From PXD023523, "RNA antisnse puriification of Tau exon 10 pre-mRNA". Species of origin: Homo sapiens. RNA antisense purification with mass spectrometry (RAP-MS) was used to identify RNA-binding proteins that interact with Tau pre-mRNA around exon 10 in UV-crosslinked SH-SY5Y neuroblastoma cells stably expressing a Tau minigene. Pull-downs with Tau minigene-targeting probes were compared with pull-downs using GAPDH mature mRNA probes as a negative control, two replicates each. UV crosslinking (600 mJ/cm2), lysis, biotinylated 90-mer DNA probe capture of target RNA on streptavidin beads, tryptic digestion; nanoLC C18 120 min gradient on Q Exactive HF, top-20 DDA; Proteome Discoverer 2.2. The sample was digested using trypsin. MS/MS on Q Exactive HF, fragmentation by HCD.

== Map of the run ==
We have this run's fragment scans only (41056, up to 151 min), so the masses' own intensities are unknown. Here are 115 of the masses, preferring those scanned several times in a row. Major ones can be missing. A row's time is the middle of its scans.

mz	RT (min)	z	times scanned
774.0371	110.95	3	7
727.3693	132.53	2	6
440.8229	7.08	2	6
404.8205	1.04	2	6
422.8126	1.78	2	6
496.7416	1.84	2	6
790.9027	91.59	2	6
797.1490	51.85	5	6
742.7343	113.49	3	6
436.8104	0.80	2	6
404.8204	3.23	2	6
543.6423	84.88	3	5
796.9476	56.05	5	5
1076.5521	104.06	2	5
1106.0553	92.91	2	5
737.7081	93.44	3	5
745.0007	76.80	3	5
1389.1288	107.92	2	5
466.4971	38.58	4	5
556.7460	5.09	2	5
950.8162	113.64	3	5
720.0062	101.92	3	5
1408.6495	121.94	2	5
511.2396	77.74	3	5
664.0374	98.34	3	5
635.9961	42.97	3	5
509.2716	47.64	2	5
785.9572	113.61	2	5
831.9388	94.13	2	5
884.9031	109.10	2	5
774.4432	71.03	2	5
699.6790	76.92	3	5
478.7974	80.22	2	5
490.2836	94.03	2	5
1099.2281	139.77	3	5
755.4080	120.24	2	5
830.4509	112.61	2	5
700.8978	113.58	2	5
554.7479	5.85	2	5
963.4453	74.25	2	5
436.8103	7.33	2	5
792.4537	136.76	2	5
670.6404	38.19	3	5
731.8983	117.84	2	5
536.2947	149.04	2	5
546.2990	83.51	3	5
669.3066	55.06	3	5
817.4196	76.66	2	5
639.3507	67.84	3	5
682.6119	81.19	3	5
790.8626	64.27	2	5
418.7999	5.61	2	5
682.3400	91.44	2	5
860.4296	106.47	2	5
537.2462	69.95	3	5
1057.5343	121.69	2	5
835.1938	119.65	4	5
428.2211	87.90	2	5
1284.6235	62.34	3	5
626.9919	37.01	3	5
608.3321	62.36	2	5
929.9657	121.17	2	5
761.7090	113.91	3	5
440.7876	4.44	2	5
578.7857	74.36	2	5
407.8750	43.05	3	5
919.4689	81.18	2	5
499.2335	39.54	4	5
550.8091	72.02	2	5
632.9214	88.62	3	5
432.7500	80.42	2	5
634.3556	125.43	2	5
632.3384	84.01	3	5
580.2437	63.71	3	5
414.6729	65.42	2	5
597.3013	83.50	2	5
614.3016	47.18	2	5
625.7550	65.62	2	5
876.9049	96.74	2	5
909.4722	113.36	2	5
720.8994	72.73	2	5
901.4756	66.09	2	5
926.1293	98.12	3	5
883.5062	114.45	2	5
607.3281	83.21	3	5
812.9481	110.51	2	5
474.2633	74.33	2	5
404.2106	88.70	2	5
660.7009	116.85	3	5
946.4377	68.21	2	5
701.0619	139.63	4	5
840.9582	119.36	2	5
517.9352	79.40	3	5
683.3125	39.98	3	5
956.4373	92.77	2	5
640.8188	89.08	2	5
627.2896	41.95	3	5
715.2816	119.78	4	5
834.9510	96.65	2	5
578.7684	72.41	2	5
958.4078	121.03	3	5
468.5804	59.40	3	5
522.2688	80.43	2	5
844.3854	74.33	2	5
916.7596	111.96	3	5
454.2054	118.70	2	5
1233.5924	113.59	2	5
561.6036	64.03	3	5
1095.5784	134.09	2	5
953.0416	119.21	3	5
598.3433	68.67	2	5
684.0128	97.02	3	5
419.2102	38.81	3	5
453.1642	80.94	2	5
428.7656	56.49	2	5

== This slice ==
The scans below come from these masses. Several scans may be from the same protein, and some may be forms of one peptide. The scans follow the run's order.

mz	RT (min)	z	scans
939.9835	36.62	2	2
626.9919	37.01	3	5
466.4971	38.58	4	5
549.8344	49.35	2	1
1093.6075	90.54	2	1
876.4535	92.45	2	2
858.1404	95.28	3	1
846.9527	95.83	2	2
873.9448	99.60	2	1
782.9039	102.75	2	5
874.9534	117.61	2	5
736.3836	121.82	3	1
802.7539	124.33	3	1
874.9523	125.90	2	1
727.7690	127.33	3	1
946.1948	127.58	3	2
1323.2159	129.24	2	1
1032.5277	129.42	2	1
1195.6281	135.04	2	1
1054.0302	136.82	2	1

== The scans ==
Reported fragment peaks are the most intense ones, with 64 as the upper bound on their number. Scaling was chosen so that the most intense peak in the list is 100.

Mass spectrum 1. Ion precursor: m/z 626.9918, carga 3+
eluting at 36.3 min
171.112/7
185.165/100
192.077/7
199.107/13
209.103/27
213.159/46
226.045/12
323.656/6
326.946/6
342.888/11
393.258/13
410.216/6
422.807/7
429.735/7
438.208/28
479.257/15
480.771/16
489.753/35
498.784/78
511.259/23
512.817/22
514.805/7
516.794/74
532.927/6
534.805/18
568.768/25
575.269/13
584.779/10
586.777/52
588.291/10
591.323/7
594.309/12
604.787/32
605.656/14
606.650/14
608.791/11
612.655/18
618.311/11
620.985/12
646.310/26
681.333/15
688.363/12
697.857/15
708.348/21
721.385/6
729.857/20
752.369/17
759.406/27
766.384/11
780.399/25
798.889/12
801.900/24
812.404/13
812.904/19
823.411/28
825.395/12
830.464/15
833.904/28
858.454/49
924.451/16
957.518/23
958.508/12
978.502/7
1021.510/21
Sequences that fit:
1. VIAHGKDHPTAATK(carb)M(ox)SR (tentative, 40%)
Protein: Pyruvate carboxylase, mitochondrial (PC, P11498), if the peptide is right
Assignments:
185.165 a2
213.159 b2
429.735 b8^2+
438.208 int HGKD
479.257 y9-CH4SO^2+
511.259 y9^2+
605.656 prec-CH4SO^3+
620.985 prec-H2O^3+
681.333 y5
697.857 y13-CH4SO^2+
729.857 y13^2+
752.369 y6
759.406 y7-CH4SO
823.411 y7
825.395 y15-NH3^2+
830.464 a8
833.904 y15^2+
858.454 b8
924.451 y8
1021.510 y9

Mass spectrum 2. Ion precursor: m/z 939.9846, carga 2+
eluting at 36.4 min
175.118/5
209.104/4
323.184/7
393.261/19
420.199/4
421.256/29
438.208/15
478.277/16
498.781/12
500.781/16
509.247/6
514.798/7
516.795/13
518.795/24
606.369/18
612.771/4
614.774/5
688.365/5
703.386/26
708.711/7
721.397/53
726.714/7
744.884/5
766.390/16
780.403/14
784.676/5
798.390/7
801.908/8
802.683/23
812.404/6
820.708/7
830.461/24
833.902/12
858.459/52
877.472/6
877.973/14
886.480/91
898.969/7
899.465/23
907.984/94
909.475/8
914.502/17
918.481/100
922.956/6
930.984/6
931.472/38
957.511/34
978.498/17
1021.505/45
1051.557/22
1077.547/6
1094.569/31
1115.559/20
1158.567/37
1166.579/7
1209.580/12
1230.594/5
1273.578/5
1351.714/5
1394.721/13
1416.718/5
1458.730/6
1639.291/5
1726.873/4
Sequences that fit:
1. VIAHGKDHPTAATK(carb)M(ox)SR (tentative, 55%)
Protein: Pyruvate carboxylase, mitochondrial (PC, P11498), if the peptide is right
Assignments:
175.118 y1
323.184 int HGK
393.261 a4
421.256 b4
438.208 int HGKD
478.277 b5
606.369 b6
703.386 b7-H2O
721.397 b7
766.390 y14-CH4SO^2+
798.390 y14^2+
801.908 y15-CH4SO^2+
830.461 a8
833.902 y15^2+
858.459 b8
907.984 prec-CH4SO^2+
930.984 prec-H2O^2+
931.472 prec-NH3^2+
957.511 y9-CH4SO
1021.505 y9
1094.569 y10-CH4SO
1158.567 y10
1273.578 y11
1458.730 y13

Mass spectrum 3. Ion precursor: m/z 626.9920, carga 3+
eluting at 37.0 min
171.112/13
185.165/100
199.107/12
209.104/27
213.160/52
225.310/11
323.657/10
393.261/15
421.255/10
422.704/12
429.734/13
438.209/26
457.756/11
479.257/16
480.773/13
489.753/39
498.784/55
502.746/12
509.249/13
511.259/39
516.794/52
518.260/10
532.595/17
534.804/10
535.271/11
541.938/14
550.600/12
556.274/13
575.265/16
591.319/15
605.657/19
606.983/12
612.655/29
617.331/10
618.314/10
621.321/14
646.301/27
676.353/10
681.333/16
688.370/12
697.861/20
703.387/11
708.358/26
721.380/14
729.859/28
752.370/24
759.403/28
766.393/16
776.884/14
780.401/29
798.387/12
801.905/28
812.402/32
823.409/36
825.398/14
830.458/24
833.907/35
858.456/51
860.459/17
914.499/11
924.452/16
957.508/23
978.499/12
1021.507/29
Sequences that fit:
1. VIAHGKDHPTAATK(carb)M(ox)SR (good, 90%)
Protein: Pyruvate carboxylase, mitochondrial (PC, P11498)
Assignments:
185.165 a2
213.160 b2
393.261 a4
421.255 b4
429.734 b8^2+
438.209 int HGKD
479.257 y9-CH4SO^2+
502.746 y9-NH3^2+
511.259 y9^2+
532.595 y14^3+
556.274 y15^3+
605.657 prec-CH4SO^3+
617.331 y5-CH4SO
621.321 prec-NH3^3+
681.333 y5
688.370 y6-CH4SO
697.861 y13-CH4SO^2+
703.387 b7-H2O
729.859 y13^2+
752.370 y6
766.393 y14-CH4SO^2+
798.387 y14^2+
801.905 y15-CH4SO^2+
823.409 y7
825.398 y15-NH3^2+
830.458 a8
833.907 y15^2+
858.456 b8
860.459 y8-CH4SO
924.452 y8
957.508 y9-CH4SO
1021.507 y9

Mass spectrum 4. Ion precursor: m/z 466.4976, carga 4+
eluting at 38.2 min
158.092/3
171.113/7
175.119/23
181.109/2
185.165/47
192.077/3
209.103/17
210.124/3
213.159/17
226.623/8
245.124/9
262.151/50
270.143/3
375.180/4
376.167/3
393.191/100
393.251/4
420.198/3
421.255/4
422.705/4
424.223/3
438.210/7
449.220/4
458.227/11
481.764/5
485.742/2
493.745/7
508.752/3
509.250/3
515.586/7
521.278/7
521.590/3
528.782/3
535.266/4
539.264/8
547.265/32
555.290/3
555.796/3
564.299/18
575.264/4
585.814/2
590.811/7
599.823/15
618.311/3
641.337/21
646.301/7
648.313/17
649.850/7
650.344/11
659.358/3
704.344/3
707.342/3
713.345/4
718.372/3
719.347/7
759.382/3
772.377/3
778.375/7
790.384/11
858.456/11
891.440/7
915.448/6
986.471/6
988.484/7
Sequences that fit: not identified

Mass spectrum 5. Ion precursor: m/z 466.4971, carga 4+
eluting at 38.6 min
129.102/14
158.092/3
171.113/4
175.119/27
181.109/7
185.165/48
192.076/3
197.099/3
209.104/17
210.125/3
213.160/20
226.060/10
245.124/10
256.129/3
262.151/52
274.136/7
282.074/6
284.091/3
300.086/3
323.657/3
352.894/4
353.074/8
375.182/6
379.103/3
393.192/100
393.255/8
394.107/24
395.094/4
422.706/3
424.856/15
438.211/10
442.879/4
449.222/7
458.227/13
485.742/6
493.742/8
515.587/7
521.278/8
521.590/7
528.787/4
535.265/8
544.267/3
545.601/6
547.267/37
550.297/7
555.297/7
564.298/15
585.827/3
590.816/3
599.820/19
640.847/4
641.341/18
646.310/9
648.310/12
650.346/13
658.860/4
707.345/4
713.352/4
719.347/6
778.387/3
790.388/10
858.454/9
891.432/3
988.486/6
Relative to scan 3, the neutral mass is about 15.99 Da lighter. Recurring here: scan 3's b2 and b8. Shifted by that mass, divided by the ion's charge: scan 3's y14^2+ to 790.388.
Sequences that fit:
1. VIAHGKDHPTAATK(carb)MSR (good, 90%)
Protein: Pyruvate carboxylase, mitochondrial (PC, P11498)
Assignments:
158.092 y1-NH3
175.119 y1
181.109 int AH-CO
185.165 a2
197.099 y3^2+
209.104 int AH
213.160 b2
245.124 y2-NH3
262.151 y2
274.136 y4-NH3^2+
375.182 y3-H2O
393.192 y3
438.211 int HGKD
528.787 b10^2+
547.267 y4-NH3
555.297 b11-H2O^2+
564.298 y4
590.816 b12-H2O^2+
599.820 b12^2+
641.341 b13-H2O^2+
648.310 y5-NH3
650.346 b13^2+
713.352 y13-NH3^2+
719.347 y6-NH3
790.388 y14^2+
858.454 b8
891.432 y8-NH3
988.486 y9-NH3

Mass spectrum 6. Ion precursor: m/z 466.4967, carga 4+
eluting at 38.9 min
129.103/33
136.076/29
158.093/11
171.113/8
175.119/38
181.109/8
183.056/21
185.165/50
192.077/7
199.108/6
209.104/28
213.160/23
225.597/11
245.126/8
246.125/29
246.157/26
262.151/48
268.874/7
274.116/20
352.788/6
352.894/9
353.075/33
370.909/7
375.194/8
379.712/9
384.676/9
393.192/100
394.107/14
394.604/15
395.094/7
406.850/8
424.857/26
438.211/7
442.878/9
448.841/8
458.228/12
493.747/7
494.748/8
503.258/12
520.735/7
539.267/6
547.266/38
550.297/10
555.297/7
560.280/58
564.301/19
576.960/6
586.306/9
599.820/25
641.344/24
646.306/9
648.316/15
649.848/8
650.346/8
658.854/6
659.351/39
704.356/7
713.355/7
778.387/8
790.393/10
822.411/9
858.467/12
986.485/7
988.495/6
Same precursor as scan 5 and at about the same time. Recurring here: that scan's b2, b8, b12^2+, b13^2+, y1, y2, y3 and y14^2+.
Sequences that fit:
1. VIAHGKDHPTAATK(carb)MSR (good, 90%)
Protein: Pyruvate carboxylase, mitochondrial (PC, P11498)
Assignments:
158.093 y1-NH3
171.113 int PT-CO
175.119 y1
181.109 int AH-CO
185.165 a2
199.108 int PT
209.104 int AH
213.160 b2
245.126 y2-NH3
262.151 y2
393.192 y3
438.211 int HGKD
494.748 y9-NH3^2+
503.258 y9^2+
547.266 y4-NH3
555.297 b11-H2O^2+
599.820 b12^2+
641.344 b13-H2O^2+
648.316 y5-NH3
650.346 b13^2+
713.355 y13-NH3^2+
790.393 y14^2+
858.467 b8
988.495 y9-NH3

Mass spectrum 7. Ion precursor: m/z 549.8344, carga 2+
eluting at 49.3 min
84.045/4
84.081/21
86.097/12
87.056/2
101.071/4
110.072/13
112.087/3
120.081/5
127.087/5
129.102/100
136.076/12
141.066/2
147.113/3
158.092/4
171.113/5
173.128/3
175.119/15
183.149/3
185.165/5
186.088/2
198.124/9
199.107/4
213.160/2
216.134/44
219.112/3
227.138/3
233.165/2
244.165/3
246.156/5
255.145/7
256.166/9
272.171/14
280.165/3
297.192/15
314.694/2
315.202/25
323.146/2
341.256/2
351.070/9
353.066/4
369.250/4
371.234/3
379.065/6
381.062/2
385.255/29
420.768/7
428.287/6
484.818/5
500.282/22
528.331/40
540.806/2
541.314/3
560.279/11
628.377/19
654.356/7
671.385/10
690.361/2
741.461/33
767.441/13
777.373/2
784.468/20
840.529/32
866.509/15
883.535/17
Sequences that fit:
1. SKVLK(carb)DLPR (good, 90%)
Protein: Pyruvate carboxylase, mitochondrial (PC, P11498)
Assignments:
84.081 immonium K-NH3
86.097 immonium L/I
112.087 immonium R-NH3
158.092 y1-NH3
175.119 y1
185.165 int VL-CO
198.124 b2-H2O
199.107 b2-NH3
213.160 int VL
216.134 b2
255.145 y2-NH3
272.171 y2
297.192 b3-H2O
315.202 b3
341.256 int KVL
385.255 y3
428.287 b4
500.282 y4
654.356 y5-NH3
671.385 y5
767.441 y6-NH3
784.468 y6
866.509 y7-NH3
883.535 y7

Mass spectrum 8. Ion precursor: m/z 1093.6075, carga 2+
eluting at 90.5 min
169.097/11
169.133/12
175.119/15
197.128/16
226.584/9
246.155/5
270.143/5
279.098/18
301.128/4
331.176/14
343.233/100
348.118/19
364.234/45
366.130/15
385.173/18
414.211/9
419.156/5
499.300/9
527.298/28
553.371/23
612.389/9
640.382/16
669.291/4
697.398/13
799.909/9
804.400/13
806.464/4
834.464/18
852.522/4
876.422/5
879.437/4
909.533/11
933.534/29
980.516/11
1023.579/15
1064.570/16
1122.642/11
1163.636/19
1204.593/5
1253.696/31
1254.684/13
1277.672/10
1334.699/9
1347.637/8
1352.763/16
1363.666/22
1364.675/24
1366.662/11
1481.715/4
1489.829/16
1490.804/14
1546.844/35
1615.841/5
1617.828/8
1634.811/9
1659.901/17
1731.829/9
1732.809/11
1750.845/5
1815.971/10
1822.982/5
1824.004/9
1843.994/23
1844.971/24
Sequences that fit:
1. LLHYLGHVMVNGPTTPIPVK (firm, 99%)
Protein: Pyruvate carboxylase, mitochondrial (PC, P11498)
Assignments:
169.133 int PV-CO
197.128 int PV
301.128 int HY
343.233 y3
364.234 b3
414.211 int LHY
499.300 a4
527.298 b4
553.371 y5
612.389 a5
640.382 b5
697.398 b6
806.464 a7
834.464 b7
852.522 y8
909.533 y9
933.534 b8
980.516 y18^2+
1023.579 y10
1064.570 b9
1122.642 y11
1163.636 b10
1253.696 y12
1277.672 b11
1334.699 b12
1352.763 y13
1489.829 y14
1546.844 y15
1615.841 b15-H2O
1659.901 y16
1822.982 y17
1843.994 b17

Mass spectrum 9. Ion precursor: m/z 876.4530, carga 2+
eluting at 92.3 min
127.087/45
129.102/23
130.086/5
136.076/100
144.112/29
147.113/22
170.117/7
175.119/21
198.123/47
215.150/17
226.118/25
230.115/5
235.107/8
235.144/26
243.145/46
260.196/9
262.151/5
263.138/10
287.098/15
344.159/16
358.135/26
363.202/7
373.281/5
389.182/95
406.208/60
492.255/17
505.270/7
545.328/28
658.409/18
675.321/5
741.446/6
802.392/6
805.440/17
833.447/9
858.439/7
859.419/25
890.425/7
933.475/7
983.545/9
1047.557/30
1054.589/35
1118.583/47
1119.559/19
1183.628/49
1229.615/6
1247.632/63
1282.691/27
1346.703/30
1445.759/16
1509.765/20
Sequences that fit:
1. K(carb)AYVEANQM(ox)LGDLIK (good, 90%)
Protein: Pyruvate carboxylase, mitochondrial (PC, P11498)
Assignments:
129.102 y1-H2O
130.086 y1-NH3
136.076 immonium Y
144.112 a1
147.113 y1
215.150 a2
226.118 b2-NH3
235.107 int AY
235.144 int YV-CO
243.145 b2
260.196 y2
263.138 int YV
373.281 y3
389.182 b3-NH3
406.208 b3
505.270 b4
545.328 y5
658.409 y6
741.446 y7-CH4SO
805.440 y7
983.545 y9-CH4SO
1047.557 y9
1054.589 y10-CH4SO
1118.583 y10
1183.628 y11-CH4SO
1229.615 y11-H2O
1247.632 y11
1282.691 y12-CH4SO
1346.703 y12
1445.759 y13-CH4SO
1509.765 y13

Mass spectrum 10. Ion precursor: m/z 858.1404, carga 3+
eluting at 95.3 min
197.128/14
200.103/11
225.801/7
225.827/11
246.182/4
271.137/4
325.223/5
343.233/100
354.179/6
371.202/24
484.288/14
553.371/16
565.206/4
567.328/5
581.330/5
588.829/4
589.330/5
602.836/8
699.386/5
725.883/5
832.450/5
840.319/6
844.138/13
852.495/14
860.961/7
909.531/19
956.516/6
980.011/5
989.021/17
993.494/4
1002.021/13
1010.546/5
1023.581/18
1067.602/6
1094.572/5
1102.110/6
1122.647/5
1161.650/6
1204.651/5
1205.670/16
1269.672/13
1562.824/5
Relative to scan 8, this peptide measures about 386.20 Da heavier. The peaks in common include that scan's y3, y5, y9, y10 and y11.
Sequences that fit:
1. AQK(carb)LLHYLGHVM(ox)VNGPTTPIPVK (good, 90%)
Protein: Pyruvate carboxylase, mitochondrial (PC, P11498)
Assignments:
197.128 int PV
200.103 b2
246.182 y2
271.137 int VNG
325.223 y3-H2O
343.233 y3
354.179 b3-NH3
371.202 b3
484.288 b4
553.371 y5
602.836 b10^2+
725.883 b12^2+
832.450 b14^2+
860.961 b15^2+
909.531 y9
980.011 y18-NH3^2+
1002.021 b18-NH3^2+
1023.581 y10
1067.602 b9
1122.647 y11
1204.651 b10
1269.672 y12
1562.824 y15

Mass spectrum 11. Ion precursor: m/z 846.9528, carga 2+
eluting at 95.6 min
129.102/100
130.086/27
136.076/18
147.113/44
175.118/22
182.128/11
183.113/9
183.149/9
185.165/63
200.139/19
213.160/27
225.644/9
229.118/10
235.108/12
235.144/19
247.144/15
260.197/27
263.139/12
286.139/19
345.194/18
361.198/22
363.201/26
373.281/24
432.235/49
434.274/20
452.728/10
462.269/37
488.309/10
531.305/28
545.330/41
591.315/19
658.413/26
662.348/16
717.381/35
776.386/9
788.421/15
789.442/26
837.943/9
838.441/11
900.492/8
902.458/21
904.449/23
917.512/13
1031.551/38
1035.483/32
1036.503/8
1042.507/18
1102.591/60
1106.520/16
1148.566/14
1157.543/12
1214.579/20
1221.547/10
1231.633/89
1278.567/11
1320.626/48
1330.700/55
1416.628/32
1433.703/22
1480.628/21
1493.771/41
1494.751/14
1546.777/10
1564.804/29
Relative to scan 9, the neutral mass is about 59.00 Da lighter. The peaks in common include that scan's y1, y2, y3, y5 and y6.
Sequences that fit:
1. KAYVEANQMLGDLIK (firm, 99%)
Protein: Pyruvate carboxylase, mitochondrial (PC, P11498)
Assignments:
129.102 y1-H2O
130.086 y1-NH3
136.076 immonium Y
147.113 y1
182.128 b2-H2O
183.113 b2-NH3
200.139 b2
229.118 int VE
235.108 int AY
235.144 int YV-CO
260.197 y2
263.139 int YV
286.139 int LGD
345.194 b3-H2O
363.201 b3
373.281 y3
434.274 a4
452.728 b8^2+
462.269 b4
488.309 y4
545.330 y5
591.315 b5
658.413 y6
662.348 b6
776.386 b7
789.442 y7
837.943 prec-H2O^2+
838.441 prec-NH3^2+
900.492 y8-NH3
904.449 b8
917.512 y8
1031.551 y9
1035.483 b9
1102.591 y10
1148.566 b10
1231.633 y11
1320.626 b12
1330.700 y12
1433.703 b13
1493.771 y13
1546.777 b14
1564.804 y14

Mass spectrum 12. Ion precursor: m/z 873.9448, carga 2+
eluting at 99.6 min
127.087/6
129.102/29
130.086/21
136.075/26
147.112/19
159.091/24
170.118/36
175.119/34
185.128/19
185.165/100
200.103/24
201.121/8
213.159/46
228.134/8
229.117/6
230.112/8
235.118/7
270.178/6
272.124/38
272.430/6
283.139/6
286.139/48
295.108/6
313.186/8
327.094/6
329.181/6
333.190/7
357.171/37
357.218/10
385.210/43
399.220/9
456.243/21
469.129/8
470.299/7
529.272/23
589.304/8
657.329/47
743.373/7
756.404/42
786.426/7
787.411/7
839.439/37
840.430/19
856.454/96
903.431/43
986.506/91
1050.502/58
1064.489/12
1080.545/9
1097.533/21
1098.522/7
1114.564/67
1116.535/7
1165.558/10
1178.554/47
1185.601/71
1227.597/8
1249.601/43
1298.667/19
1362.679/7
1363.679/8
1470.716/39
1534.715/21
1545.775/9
Sequences that fit:
1. IVGDLAQFM(ox)VQN(-nh3)GLSR (fair, 65%)
Protein: Pyruvate carboxylase, mitochondrial (PC, P11498), if the peptide is right
Assignments:
175.119 y1
185.165 a2
213.159 b2
270.178 b3
272.124 int VGD
286.139 int GDL
313.186 int LAQ
357.218 y3-H2O
385.210 b4
529.272 y5
657.329 y6
756.404 y7
839.439 y8-CH4SO
903.431 y8
986.506 y9-CH4SO
1050.502 y9
1114.564 y10-CH4SO
1178.554 y10
1185.601 y11-CH4SO
1249.601 y11
1362.679 y12
1363.679 y12 isotope
1534.715 y14

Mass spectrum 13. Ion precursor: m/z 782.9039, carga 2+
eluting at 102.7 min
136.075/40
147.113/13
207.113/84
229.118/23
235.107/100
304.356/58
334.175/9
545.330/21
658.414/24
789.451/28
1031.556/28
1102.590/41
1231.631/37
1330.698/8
Against scan 11, this peptide measures about 128.10 Da lighter. The peaks in common include that scan's y1, y5, y6, y7, y9, y10, y11 and y12. Moved by the same mass: scan 11's b3 to 235.107 (b2 here), b4 to 334.175 (b3 here).
Sequences that fit:
1. AYVEANQMLGDLIK (firm, 99%)
Protein: Pyruvate carboxylase, mitochondrial (PC, P11498)
Assignments:
136.075 immonium Y
147.113 y1
207.113 a2
229.118 int VE
235.107 b2
334.175 b3
545.330 y5
658.414 y6
789.451 y7
1031.556 y9
1102.590 y10
1231.631 y11
1330.698 y12

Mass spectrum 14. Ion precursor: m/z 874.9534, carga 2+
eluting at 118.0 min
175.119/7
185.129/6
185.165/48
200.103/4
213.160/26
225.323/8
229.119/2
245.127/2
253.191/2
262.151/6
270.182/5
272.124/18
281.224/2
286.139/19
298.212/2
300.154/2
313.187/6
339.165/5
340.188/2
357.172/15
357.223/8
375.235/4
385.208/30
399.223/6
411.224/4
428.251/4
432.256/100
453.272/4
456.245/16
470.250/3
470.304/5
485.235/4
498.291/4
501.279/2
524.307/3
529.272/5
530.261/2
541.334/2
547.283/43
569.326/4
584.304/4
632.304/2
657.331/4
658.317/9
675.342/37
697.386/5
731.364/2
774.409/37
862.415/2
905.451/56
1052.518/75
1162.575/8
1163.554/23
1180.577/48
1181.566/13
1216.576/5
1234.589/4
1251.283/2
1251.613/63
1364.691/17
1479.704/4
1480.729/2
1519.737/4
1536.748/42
Sequences that fit:
1. IVGDLAQFMVQN(deam)GLSR (firm, 99%)
Protein: Pyruvate carboxylase, mitochondrial (PC, P11498)
Assignments:
175.119 y1
185.129 int LA
185.165 a2
200.103 int AQ
213.160 b2
229.119 int DL
245.127 y2-NH3
262.151 y2
270.182 b3
272.124 int VGD
286.139 int GDL
300.154 int DLA
313.187 int LAQ
357.223 y3-H2O
375.235 y3
385.208 b4
432.256 y4
498.291 b5
529.272 y5-H2O
530.261 y5-NH3
541.334 a6
547.283 y5
569.326 b6
657.331 y6-H2O
658.317 y6-NH3
675.342 y6
697.386 b7
731.364 y13-H2O^2+
774.409 y7
905.451 y8
1052.518 y9
1162.575 y10-H2O
1163.554 y10-NH3
1180.577 y10
1234.589 y11-NH3
1251.613 y11
1364.691 y12
1536.748 y14

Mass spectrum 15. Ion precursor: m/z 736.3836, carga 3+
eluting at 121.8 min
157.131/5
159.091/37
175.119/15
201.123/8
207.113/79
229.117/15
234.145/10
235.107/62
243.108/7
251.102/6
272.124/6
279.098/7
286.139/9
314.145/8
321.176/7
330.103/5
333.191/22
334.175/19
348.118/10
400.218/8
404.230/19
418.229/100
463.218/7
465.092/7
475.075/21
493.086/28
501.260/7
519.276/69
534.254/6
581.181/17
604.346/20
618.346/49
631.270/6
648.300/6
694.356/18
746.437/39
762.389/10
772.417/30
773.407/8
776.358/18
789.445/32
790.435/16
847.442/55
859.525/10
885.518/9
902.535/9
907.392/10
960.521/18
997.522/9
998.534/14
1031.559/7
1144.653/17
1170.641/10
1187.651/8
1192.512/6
Compared with scan 13, the neutral mass is about 642.34 Da heavier. The peaks in common include scan 13's b2 and b3. Moved by the same mass: scan 13's y1 to 789.445 (y7 here), y5 to 1187.651 (y11 here).
Sequences that fit:
1. AYVEANQMLGDLIK(carb)VTPSSK (good, 90%)
Protein: Pyruvate carboxylase, mitochondrial (PC, P11498)
Assignments:
201.123 int VT
207.113 a2
229.117 int VE
234.145 y2
235.107 b2
243.108 int NQ
272.124 int PSS
286.139 int LGD
314.145 int ANQ
321.176 y3
334.175 b3
400.218 y4-H2O
418.229 y4
463.218 b4
501.260 y5-H2O
519.276 y5
534.254 b5
618.346 y6
631.270 b6-NH3
648.300 b6
772.417 y7-NH3
776.358 b7
789.445 y7
902.535 y8
907.392 b8
1170.641 y11-NH3
1187.651 y11
1192.512 b11

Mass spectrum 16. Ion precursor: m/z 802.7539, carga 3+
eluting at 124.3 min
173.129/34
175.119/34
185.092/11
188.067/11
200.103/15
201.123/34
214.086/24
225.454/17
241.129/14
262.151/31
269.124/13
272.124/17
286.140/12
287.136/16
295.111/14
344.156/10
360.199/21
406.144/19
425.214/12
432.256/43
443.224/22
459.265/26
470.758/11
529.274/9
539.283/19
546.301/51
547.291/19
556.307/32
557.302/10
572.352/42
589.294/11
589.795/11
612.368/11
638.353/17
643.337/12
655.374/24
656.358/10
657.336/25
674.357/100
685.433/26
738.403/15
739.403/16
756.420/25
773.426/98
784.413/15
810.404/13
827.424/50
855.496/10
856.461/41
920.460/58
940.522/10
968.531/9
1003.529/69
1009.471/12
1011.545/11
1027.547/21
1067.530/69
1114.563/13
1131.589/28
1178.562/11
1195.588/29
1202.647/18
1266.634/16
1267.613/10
Against scan 14, the neutral mass is about 657.35 Da heavier. Recurring here: that scan's y1, y2 and y4.
Sequences that fit:
1. VTPSSK(carb)IVGDLAQFM(ox)VQNGLSR (good, 90%)
Protein: Pyruvate carboxylase, mitochondrial (PC, P11498)
Assignments:
173.129 a2
175.119 y1
185.092 int PS
200.103 int AQ
201.123 b2
262.151 y2
272.124 int PSS
286.140 int TPS
295.111 int FM(ox)
432.256 y4
443.224 int PSSK(carb)
529.274 y5-NH3
546.301 y5
556.307 int PSSK(carb)I
589.294 y10-H2O^2+
589.795 y10-H2O^2+ isotope
643.337 b6
655.374 int PSSK(carb)IV
657.336 y6-NH3
674.357 y6
739.403 b7-NH3
756.420 b7
773.426 y7
855.496 b8
856.461 y8-CH4SO
920.460 y8
1003.529 y9-CH4SO
1027.547 b10
1067.530 y9
1131.589 y10-CH4SO
1178.562 y10-NH3
1195.588 y10
1266.634 y11

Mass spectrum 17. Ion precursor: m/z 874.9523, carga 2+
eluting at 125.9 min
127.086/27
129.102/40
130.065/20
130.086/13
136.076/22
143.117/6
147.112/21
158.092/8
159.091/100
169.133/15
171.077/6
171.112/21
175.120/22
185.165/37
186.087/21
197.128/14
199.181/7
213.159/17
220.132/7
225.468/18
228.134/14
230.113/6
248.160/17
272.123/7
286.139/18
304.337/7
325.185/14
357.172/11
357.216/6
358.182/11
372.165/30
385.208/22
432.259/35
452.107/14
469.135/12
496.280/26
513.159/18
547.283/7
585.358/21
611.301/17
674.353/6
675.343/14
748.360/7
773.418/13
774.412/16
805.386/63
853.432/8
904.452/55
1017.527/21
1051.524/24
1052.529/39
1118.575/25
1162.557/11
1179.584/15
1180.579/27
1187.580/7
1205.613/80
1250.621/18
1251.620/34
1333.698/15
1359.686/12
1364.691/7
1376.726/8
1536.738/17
The same precursor as scan 14, but 8 min later. Shared peaks include scan 14's y5, y6, y7, y9, y10, y11, y12 and y14.
Sequences that fit:
1. IVGDLAQFMVQN(deam)GLSR (good, 90%)
2. IVGDLAQ(deam)FMVQNGLSR (speculative, 5%)
Protein: Pyruvate carboxylase, mitochondrial (PC, P11498)
Assignments under the best match:
158.092 y1-NH3
175.120 y1
185.165 a2
213.159 b2
272.123 int VGD
286.139 int GDL
357.216 a4
385.208 b4
432.259 y4
547.283 y5
674.353 y12-NH3^2+
675.343 y6
774.412 y7
1052.529 y9
1162.557 y10-H2O
1180.579 y10
1251.620 y11
1364.691 y12
1536.738 y14

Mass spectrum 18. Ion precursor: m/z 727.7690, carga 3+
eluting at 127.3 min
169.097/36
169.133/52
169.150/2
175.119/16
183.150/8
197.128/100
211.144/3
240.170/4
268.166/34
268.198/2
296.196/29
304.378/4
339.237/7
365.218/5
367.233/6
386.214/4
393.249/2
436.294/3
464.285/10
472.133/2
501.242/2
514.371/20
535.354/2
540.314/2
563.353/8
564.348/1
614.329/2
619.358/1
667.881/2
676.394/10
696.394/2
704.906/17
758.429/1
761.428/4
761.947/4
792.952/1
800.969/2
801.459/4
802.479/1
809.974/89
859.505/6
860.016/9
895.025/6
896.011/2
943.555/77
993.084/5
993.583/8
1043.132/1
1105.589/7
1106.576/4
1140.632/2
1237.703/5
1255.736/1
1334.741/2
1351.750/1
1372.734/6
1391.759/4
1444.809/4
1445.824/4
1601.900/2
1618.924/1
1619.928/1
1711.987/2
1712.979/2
Sequences that fit:
1. PVVPAVPIGPPPAGFRDILLR (good, 90%)
Protein: Pyruvate carboxylase, mitochondrial (PC, P11498)
Assignments:
169.097 int PA
169.133 a2
175.119 y1
183.150 int PI-CO
197.128 b2
211.144 int PI
268.166 int VPA
296.196 b3
365.218 int PAVP
367.233 int VVPA
393.249 b4
436.294 a5
464.285 b5
514.371 y4
563.353 b6
619.358 y11-NH3^2+
667.881 y12-NH3^2+
676.394 y12^2+
696.394 y13-NH3^2+
704.906 y13^2+
800.969 y15-H2O^2+
801.459 y15-NH3^2+
809.974 y15^2+
859.505 y16^2+
895.025 y17^2+
943.555 y18^2+
993.084 y19^2+
993.583 y19^2+ isotope
1237.703 y11-NH3
1601.900 y15-NH3

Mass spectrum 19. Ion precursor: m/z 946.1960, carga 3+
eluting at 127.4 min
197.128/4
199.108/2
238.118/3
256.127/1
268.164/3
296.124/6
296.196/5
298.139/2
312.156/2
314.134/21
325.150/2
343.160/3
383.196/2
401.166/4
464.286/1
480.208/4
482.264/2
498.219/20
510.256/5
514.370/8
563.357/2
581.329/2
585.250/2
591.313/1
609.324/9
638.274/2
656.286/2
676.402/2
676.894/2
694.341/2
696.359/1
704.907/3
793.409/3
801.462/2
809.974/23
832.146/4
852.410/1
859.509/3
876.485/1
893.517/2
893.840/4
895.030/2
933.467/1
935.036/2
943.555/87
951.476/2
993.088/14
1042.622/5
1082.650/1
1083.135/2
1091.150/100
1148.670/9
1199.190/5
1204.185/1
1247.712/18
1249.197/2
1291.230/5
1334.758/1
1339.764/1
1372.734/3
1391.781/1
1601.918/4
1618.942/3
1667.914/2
Relative to scan 18, the neutral mass is about 655.28 Da heavier. Recurring here: that scan's y4, y12^2+, y13^2+, y15^2+, y16^2+, y17^2+, y18^2+ and y19^2+. Moved by the same mass: that scan's b2 to 852.410 (b9 here), b3 to 951.476 (b10 here).
Sequences that fit:
1. ASPSPTDPVVPAVPIGPPPAGFRDILLR (firm, 99%)
Protein: Pyruvate carboxylase, mitochondrial (PC, P11498)
Assignments:
197.128 int PV
199.108 int PT
238.118 b3-H2O
256.127 b3
268.164 int VPA
296.124 int PTD-H2O
296.196 int PVV
312.156 int DPV
314.134 int PTD
325.150 b4-H2O
343.160 b4
383.196 int PSPT
401.166 int SPTD
464.286 int PVVPA
498.219 int PSPTD
510.256 int PTDPV
514.370 y4
563.357 int PVVPAV
609.324 int PTDPVV
638.274 b7-H2O
656.286 b7
676.402 y12^2+
704.907 y13^2+
801.462 y15-NH3^2+
809.974 y15^2+
852.410 b9
859.509 y16^2+
895.030 y17^2+
933.467 b10-H2O
935.036 y18-NH3^2+
943.555 y18^2+
951.476 b10
993.088 y19^2+
1042.622 y20^2+
1091.150 y21^2+
1148.670 y22^2+
1199.190 y23^2+
1247.712 y24^2+
1291.230 y25^2+
1334.758 y12-NH3
1339.764 y26^2+
1391.781 y13-NH3
1601.918 y15-NH3
1618.942 y15

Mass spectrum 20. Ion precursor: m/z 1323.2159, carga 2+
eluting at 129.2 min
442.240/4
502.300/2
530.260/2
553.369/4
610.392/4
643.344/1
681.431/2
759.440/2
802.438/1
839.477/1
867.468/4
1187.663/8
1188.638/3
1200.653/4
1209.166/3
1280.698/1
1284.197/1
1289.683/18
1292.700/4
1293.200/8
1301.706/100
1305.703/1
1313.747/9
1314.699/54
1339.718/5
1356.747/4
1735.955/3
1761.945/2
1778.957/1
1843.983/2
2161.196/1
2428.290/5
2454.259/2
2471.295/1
Sequences that fit:
1. VEGRPGASLPPLDLQALEK(carb)ELVDR (tentative, 40%)
Protein: Pyruvate carboxylase, mitochondrial (PC, P11498), if the peptide is right
Assignments:
442.240 b4
502.300 y4
802.438 y6
839.477 a9
867.468 b9
1200.653 y22-NH3^2+
1209.166 y22^2+
1289.683 b13
1314.699 prec-NH3^2+
1339.718 y11-NH3
1356.747 y11
1761.945 y15-NH3
1778.957 y15
1843.983 b18
2454.259 b23-NH3
2471.295 b23

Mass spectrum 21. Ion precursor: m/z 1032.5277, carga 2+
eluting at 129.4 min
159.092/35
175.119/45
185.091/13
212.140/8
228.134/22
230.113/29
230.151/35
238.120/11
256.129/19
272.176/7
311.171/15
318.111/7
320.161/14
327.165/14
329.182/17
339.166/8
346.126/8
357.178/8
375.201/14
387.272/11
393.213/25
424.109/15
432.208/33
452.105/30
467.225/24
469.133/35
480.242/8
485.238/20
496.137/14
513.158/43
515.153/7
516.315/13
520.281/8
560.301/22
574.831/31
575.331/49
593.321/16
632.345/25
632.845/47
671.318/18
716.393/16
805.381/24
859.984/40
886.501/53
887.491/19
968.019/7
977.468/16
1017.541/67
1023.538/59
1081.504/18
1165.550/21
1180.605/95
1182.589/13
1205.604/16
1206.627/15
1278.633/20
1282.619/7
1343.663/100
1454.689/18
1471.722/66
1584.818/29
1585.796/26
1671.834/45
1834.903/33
Sequences that fit:
1. TKYSLQYYMGLAEELVR (firm, 99%)
Protein: Pyruvate carboxylase, mitochondrial (PC, P11498)
Assignments:
175.119 y1
212.140 b2-H2O
230.151 b2
311.171 int SLQ-H2O
329.182 int SLQ
375.201 b3-H2O
387.272 y3
393.213 b3
480.242 b4
516.315 y4
593.321 b5
716.393 y6
886.501 y8
1017.541 y9
1180.605 y10
1343.663 y11
1454.689 y12-NH3
1471.722 y12
1584.818 y13
1671.834 y14
1834.903 y15

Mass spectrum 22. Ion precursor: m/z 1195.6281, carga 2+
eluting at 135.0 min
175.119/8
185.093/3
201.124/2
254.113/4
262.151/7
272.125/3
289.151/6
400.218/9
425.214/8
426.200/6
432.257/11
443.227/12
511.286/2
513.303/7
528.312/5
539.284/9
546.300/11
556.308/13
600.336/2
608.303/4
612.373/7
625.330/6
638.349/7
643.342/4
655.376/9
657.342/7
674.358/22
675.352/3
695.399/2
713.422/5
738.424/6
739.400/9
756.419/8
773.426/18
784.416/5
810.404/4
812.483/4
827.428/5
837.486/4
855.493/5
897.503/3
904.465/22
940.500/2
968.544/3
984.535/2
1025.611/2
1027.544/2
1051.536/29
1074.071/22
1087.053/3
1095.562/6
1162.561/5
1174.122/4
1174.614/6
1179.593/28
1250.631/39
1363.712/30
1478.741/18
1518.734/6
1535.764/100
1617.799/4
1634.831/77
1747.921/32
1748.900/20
Against scan 16, this peptide measures about 16.00 Da lighter. Shared peaks include that scan's b8, b10, y1, y2, y4, y5, y6 and y7. Moved by the same mass: scan 16's y8 to 904.465, y9 to 1051.536, y10 to 1179.593, y11 to 1250.631.
Sequences that fit:
1. VTPSSK(carb)IVGDLAQFMVQNGLSR (good, 90%)
Protein: Pyruvate carboxylase, mitochondrial (PC, P11498)
Assignments:
175.119 y1
185.093 int PS
201.124 b2
254.113 int PSS-H2O
262.151 y2
272.125 int PSS
432.257 y4
443.227 int PSSK(carb)
546.300 y5
556.308 int PSSK(carb)I
625.330 b6-H2O
643.342 b6
655.376 int PSSK(carb)IV
674.358 y6
739.400 b7-NH3
756.419 b7
773.426 y7
837.486 b8-H2O
855.493 b8
904.465 y8
1027.544 b10
1051.536 y9
1087.053 y20-NH3^2+
1095.562 y20^2+
1162.561 y10-NH3
1179.593 y10
1250.631 y11
1363.712 y12
1478.741 y13
1518.734 y14-NH3
1535.764 y14
1634.831 y15
1747.921 y16

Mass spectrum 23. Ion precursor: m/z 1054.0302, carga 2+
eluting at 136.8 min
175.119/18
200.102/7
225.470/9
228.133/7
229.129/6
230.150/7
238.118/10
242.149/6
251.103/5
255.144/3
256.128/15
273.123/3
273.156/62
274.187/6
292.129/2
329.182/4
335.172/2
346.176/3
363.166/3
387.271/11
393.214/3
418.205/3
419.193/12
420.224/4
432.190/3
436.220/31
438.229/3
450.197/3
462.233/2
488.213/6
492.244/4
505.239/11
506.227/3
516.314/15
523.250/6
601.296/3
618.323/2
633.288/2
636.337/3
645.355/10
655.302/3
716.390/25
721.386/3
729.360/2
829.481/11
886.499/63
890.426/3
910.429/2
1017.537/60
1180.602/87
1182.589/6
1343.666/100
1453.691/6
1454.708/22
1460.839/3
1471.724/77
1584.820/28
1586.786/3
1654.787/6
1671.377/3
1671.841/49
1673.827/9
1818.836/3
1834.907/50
Relative to scan 21, this peptide measures about 43.00 Da heavier. The peaks in common include scan 21's y8, y9, y10, y11, y12, y13, y14 and y15. Shifted by that mass: scan 21's b2 to 273.156, b3 to 436.220, b4 to 523.250, b5 to 636.337.
Sequences that fit:
1. TK(carb)YSLQYYMGLAEELVR (good, 90%)
Protein: Pyruvate carboxylase, mitochondrial (PC, P11498)
Assignments:
175.119 y1
242.149 int LQ
251.103 int YS
255.144 b2-H2O
256.128 b2-NH3
273.156 b2
274.187 y2
292.129 int QY
329.182 int SLQ
335.172 int K(carb)Y
387.271 y3
418.205 b3-H2O
419.193 b3-NH3
436.220 b3
492.244 int YSLQ
505.239 b4-H2O
506.227 b4-NH3
516.314 y4
523.250 b4
618.323 b5-H2O
636.337 b5
645.355 y5
716.390 y6
829.481 y7
886.499 y8
910.429 b7-NH3
1017.537 y9
1180.602 y10
1343.666 y11
1454.708 y12-NH3
1471.724 y12
1584.820 y13
1671.841 y14
1834.907 y15

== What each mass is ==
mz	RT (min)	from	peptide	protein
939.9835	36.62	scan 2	VIAHGKDHPTAATK(carb)M(ox)SR (uncertain)	PC, if the peptide is right
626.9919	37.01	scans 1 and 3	VIAHGKDHPTAATK(carb)M(ox)SR	PC
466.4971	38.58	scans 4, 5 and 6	VIAHGKDHPTAATK(carb)MSR	PC
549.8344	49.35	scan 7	SKVLK(carb)DLPR	PC
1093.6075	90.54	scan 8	LLHYLGHVMVNGPTTPIPVK	PC
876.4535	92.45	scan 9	K(carb)AYVEANQM(ox)LGDLIK	PC
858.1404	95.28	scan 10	AQK(carb)LLHYLGHVM(ox)VNGPTTPIPVK	PC
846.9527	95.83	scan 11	KAYVEANQMLGDLIK	PC
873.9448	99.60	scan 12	IVGDLAQFM(ox)VQN(-nh3)GLSR (uncertain)	PC, if the peptide is right
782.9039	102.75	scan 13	AYVEANQMLGDLIK	PC
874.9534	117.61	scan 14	IVGDLAQFMVQN(deam)GLSR	PC
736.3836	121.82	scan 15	AYVEANQMLGDLIK(carb)VTPSSK	PC
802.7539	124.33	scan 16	VTPSSK(carb)IVGDLAQFM(ox)VQNGLSR	PC
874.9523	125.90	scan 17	IVGDLAQFMVQN(deam)GLSR (site uncertain)	PC
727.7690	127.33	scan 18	PVVPAVPIGPPPAGFRDILLR	PC
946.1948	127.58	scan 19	ASPSPTDPVVPAVPIGPPPAGFRDILLR	PC
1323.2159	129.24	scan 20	VEGRPGASLPPLDLQALEK(carb)ELVDR (only a guess)	PC, if the peptide is right
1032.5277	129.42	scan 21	TKYSLQYYMGLAEELVR	PC
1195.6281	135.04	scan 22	VTPSSK(carb)IVGDLAQFMVQNGLSR	PC
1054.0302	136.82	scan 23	TK(carb)YSLQYYMGLAEELVR	PC

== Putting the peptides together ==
- Scans 3, 5, 6, 7, 8, 9, 10, 11, 13, 14, 15, 16, 17, 18, 19, 21, 22 and 23: 12 peptides of Pyruvate carboxylase, mitochondrial (PC, P11498). These scans cover residues 429-445, 497-547, 716-732, 892-928 and 965-973 of its 1178 residues. Scans 1, 2, 12 and 20 may belong here too.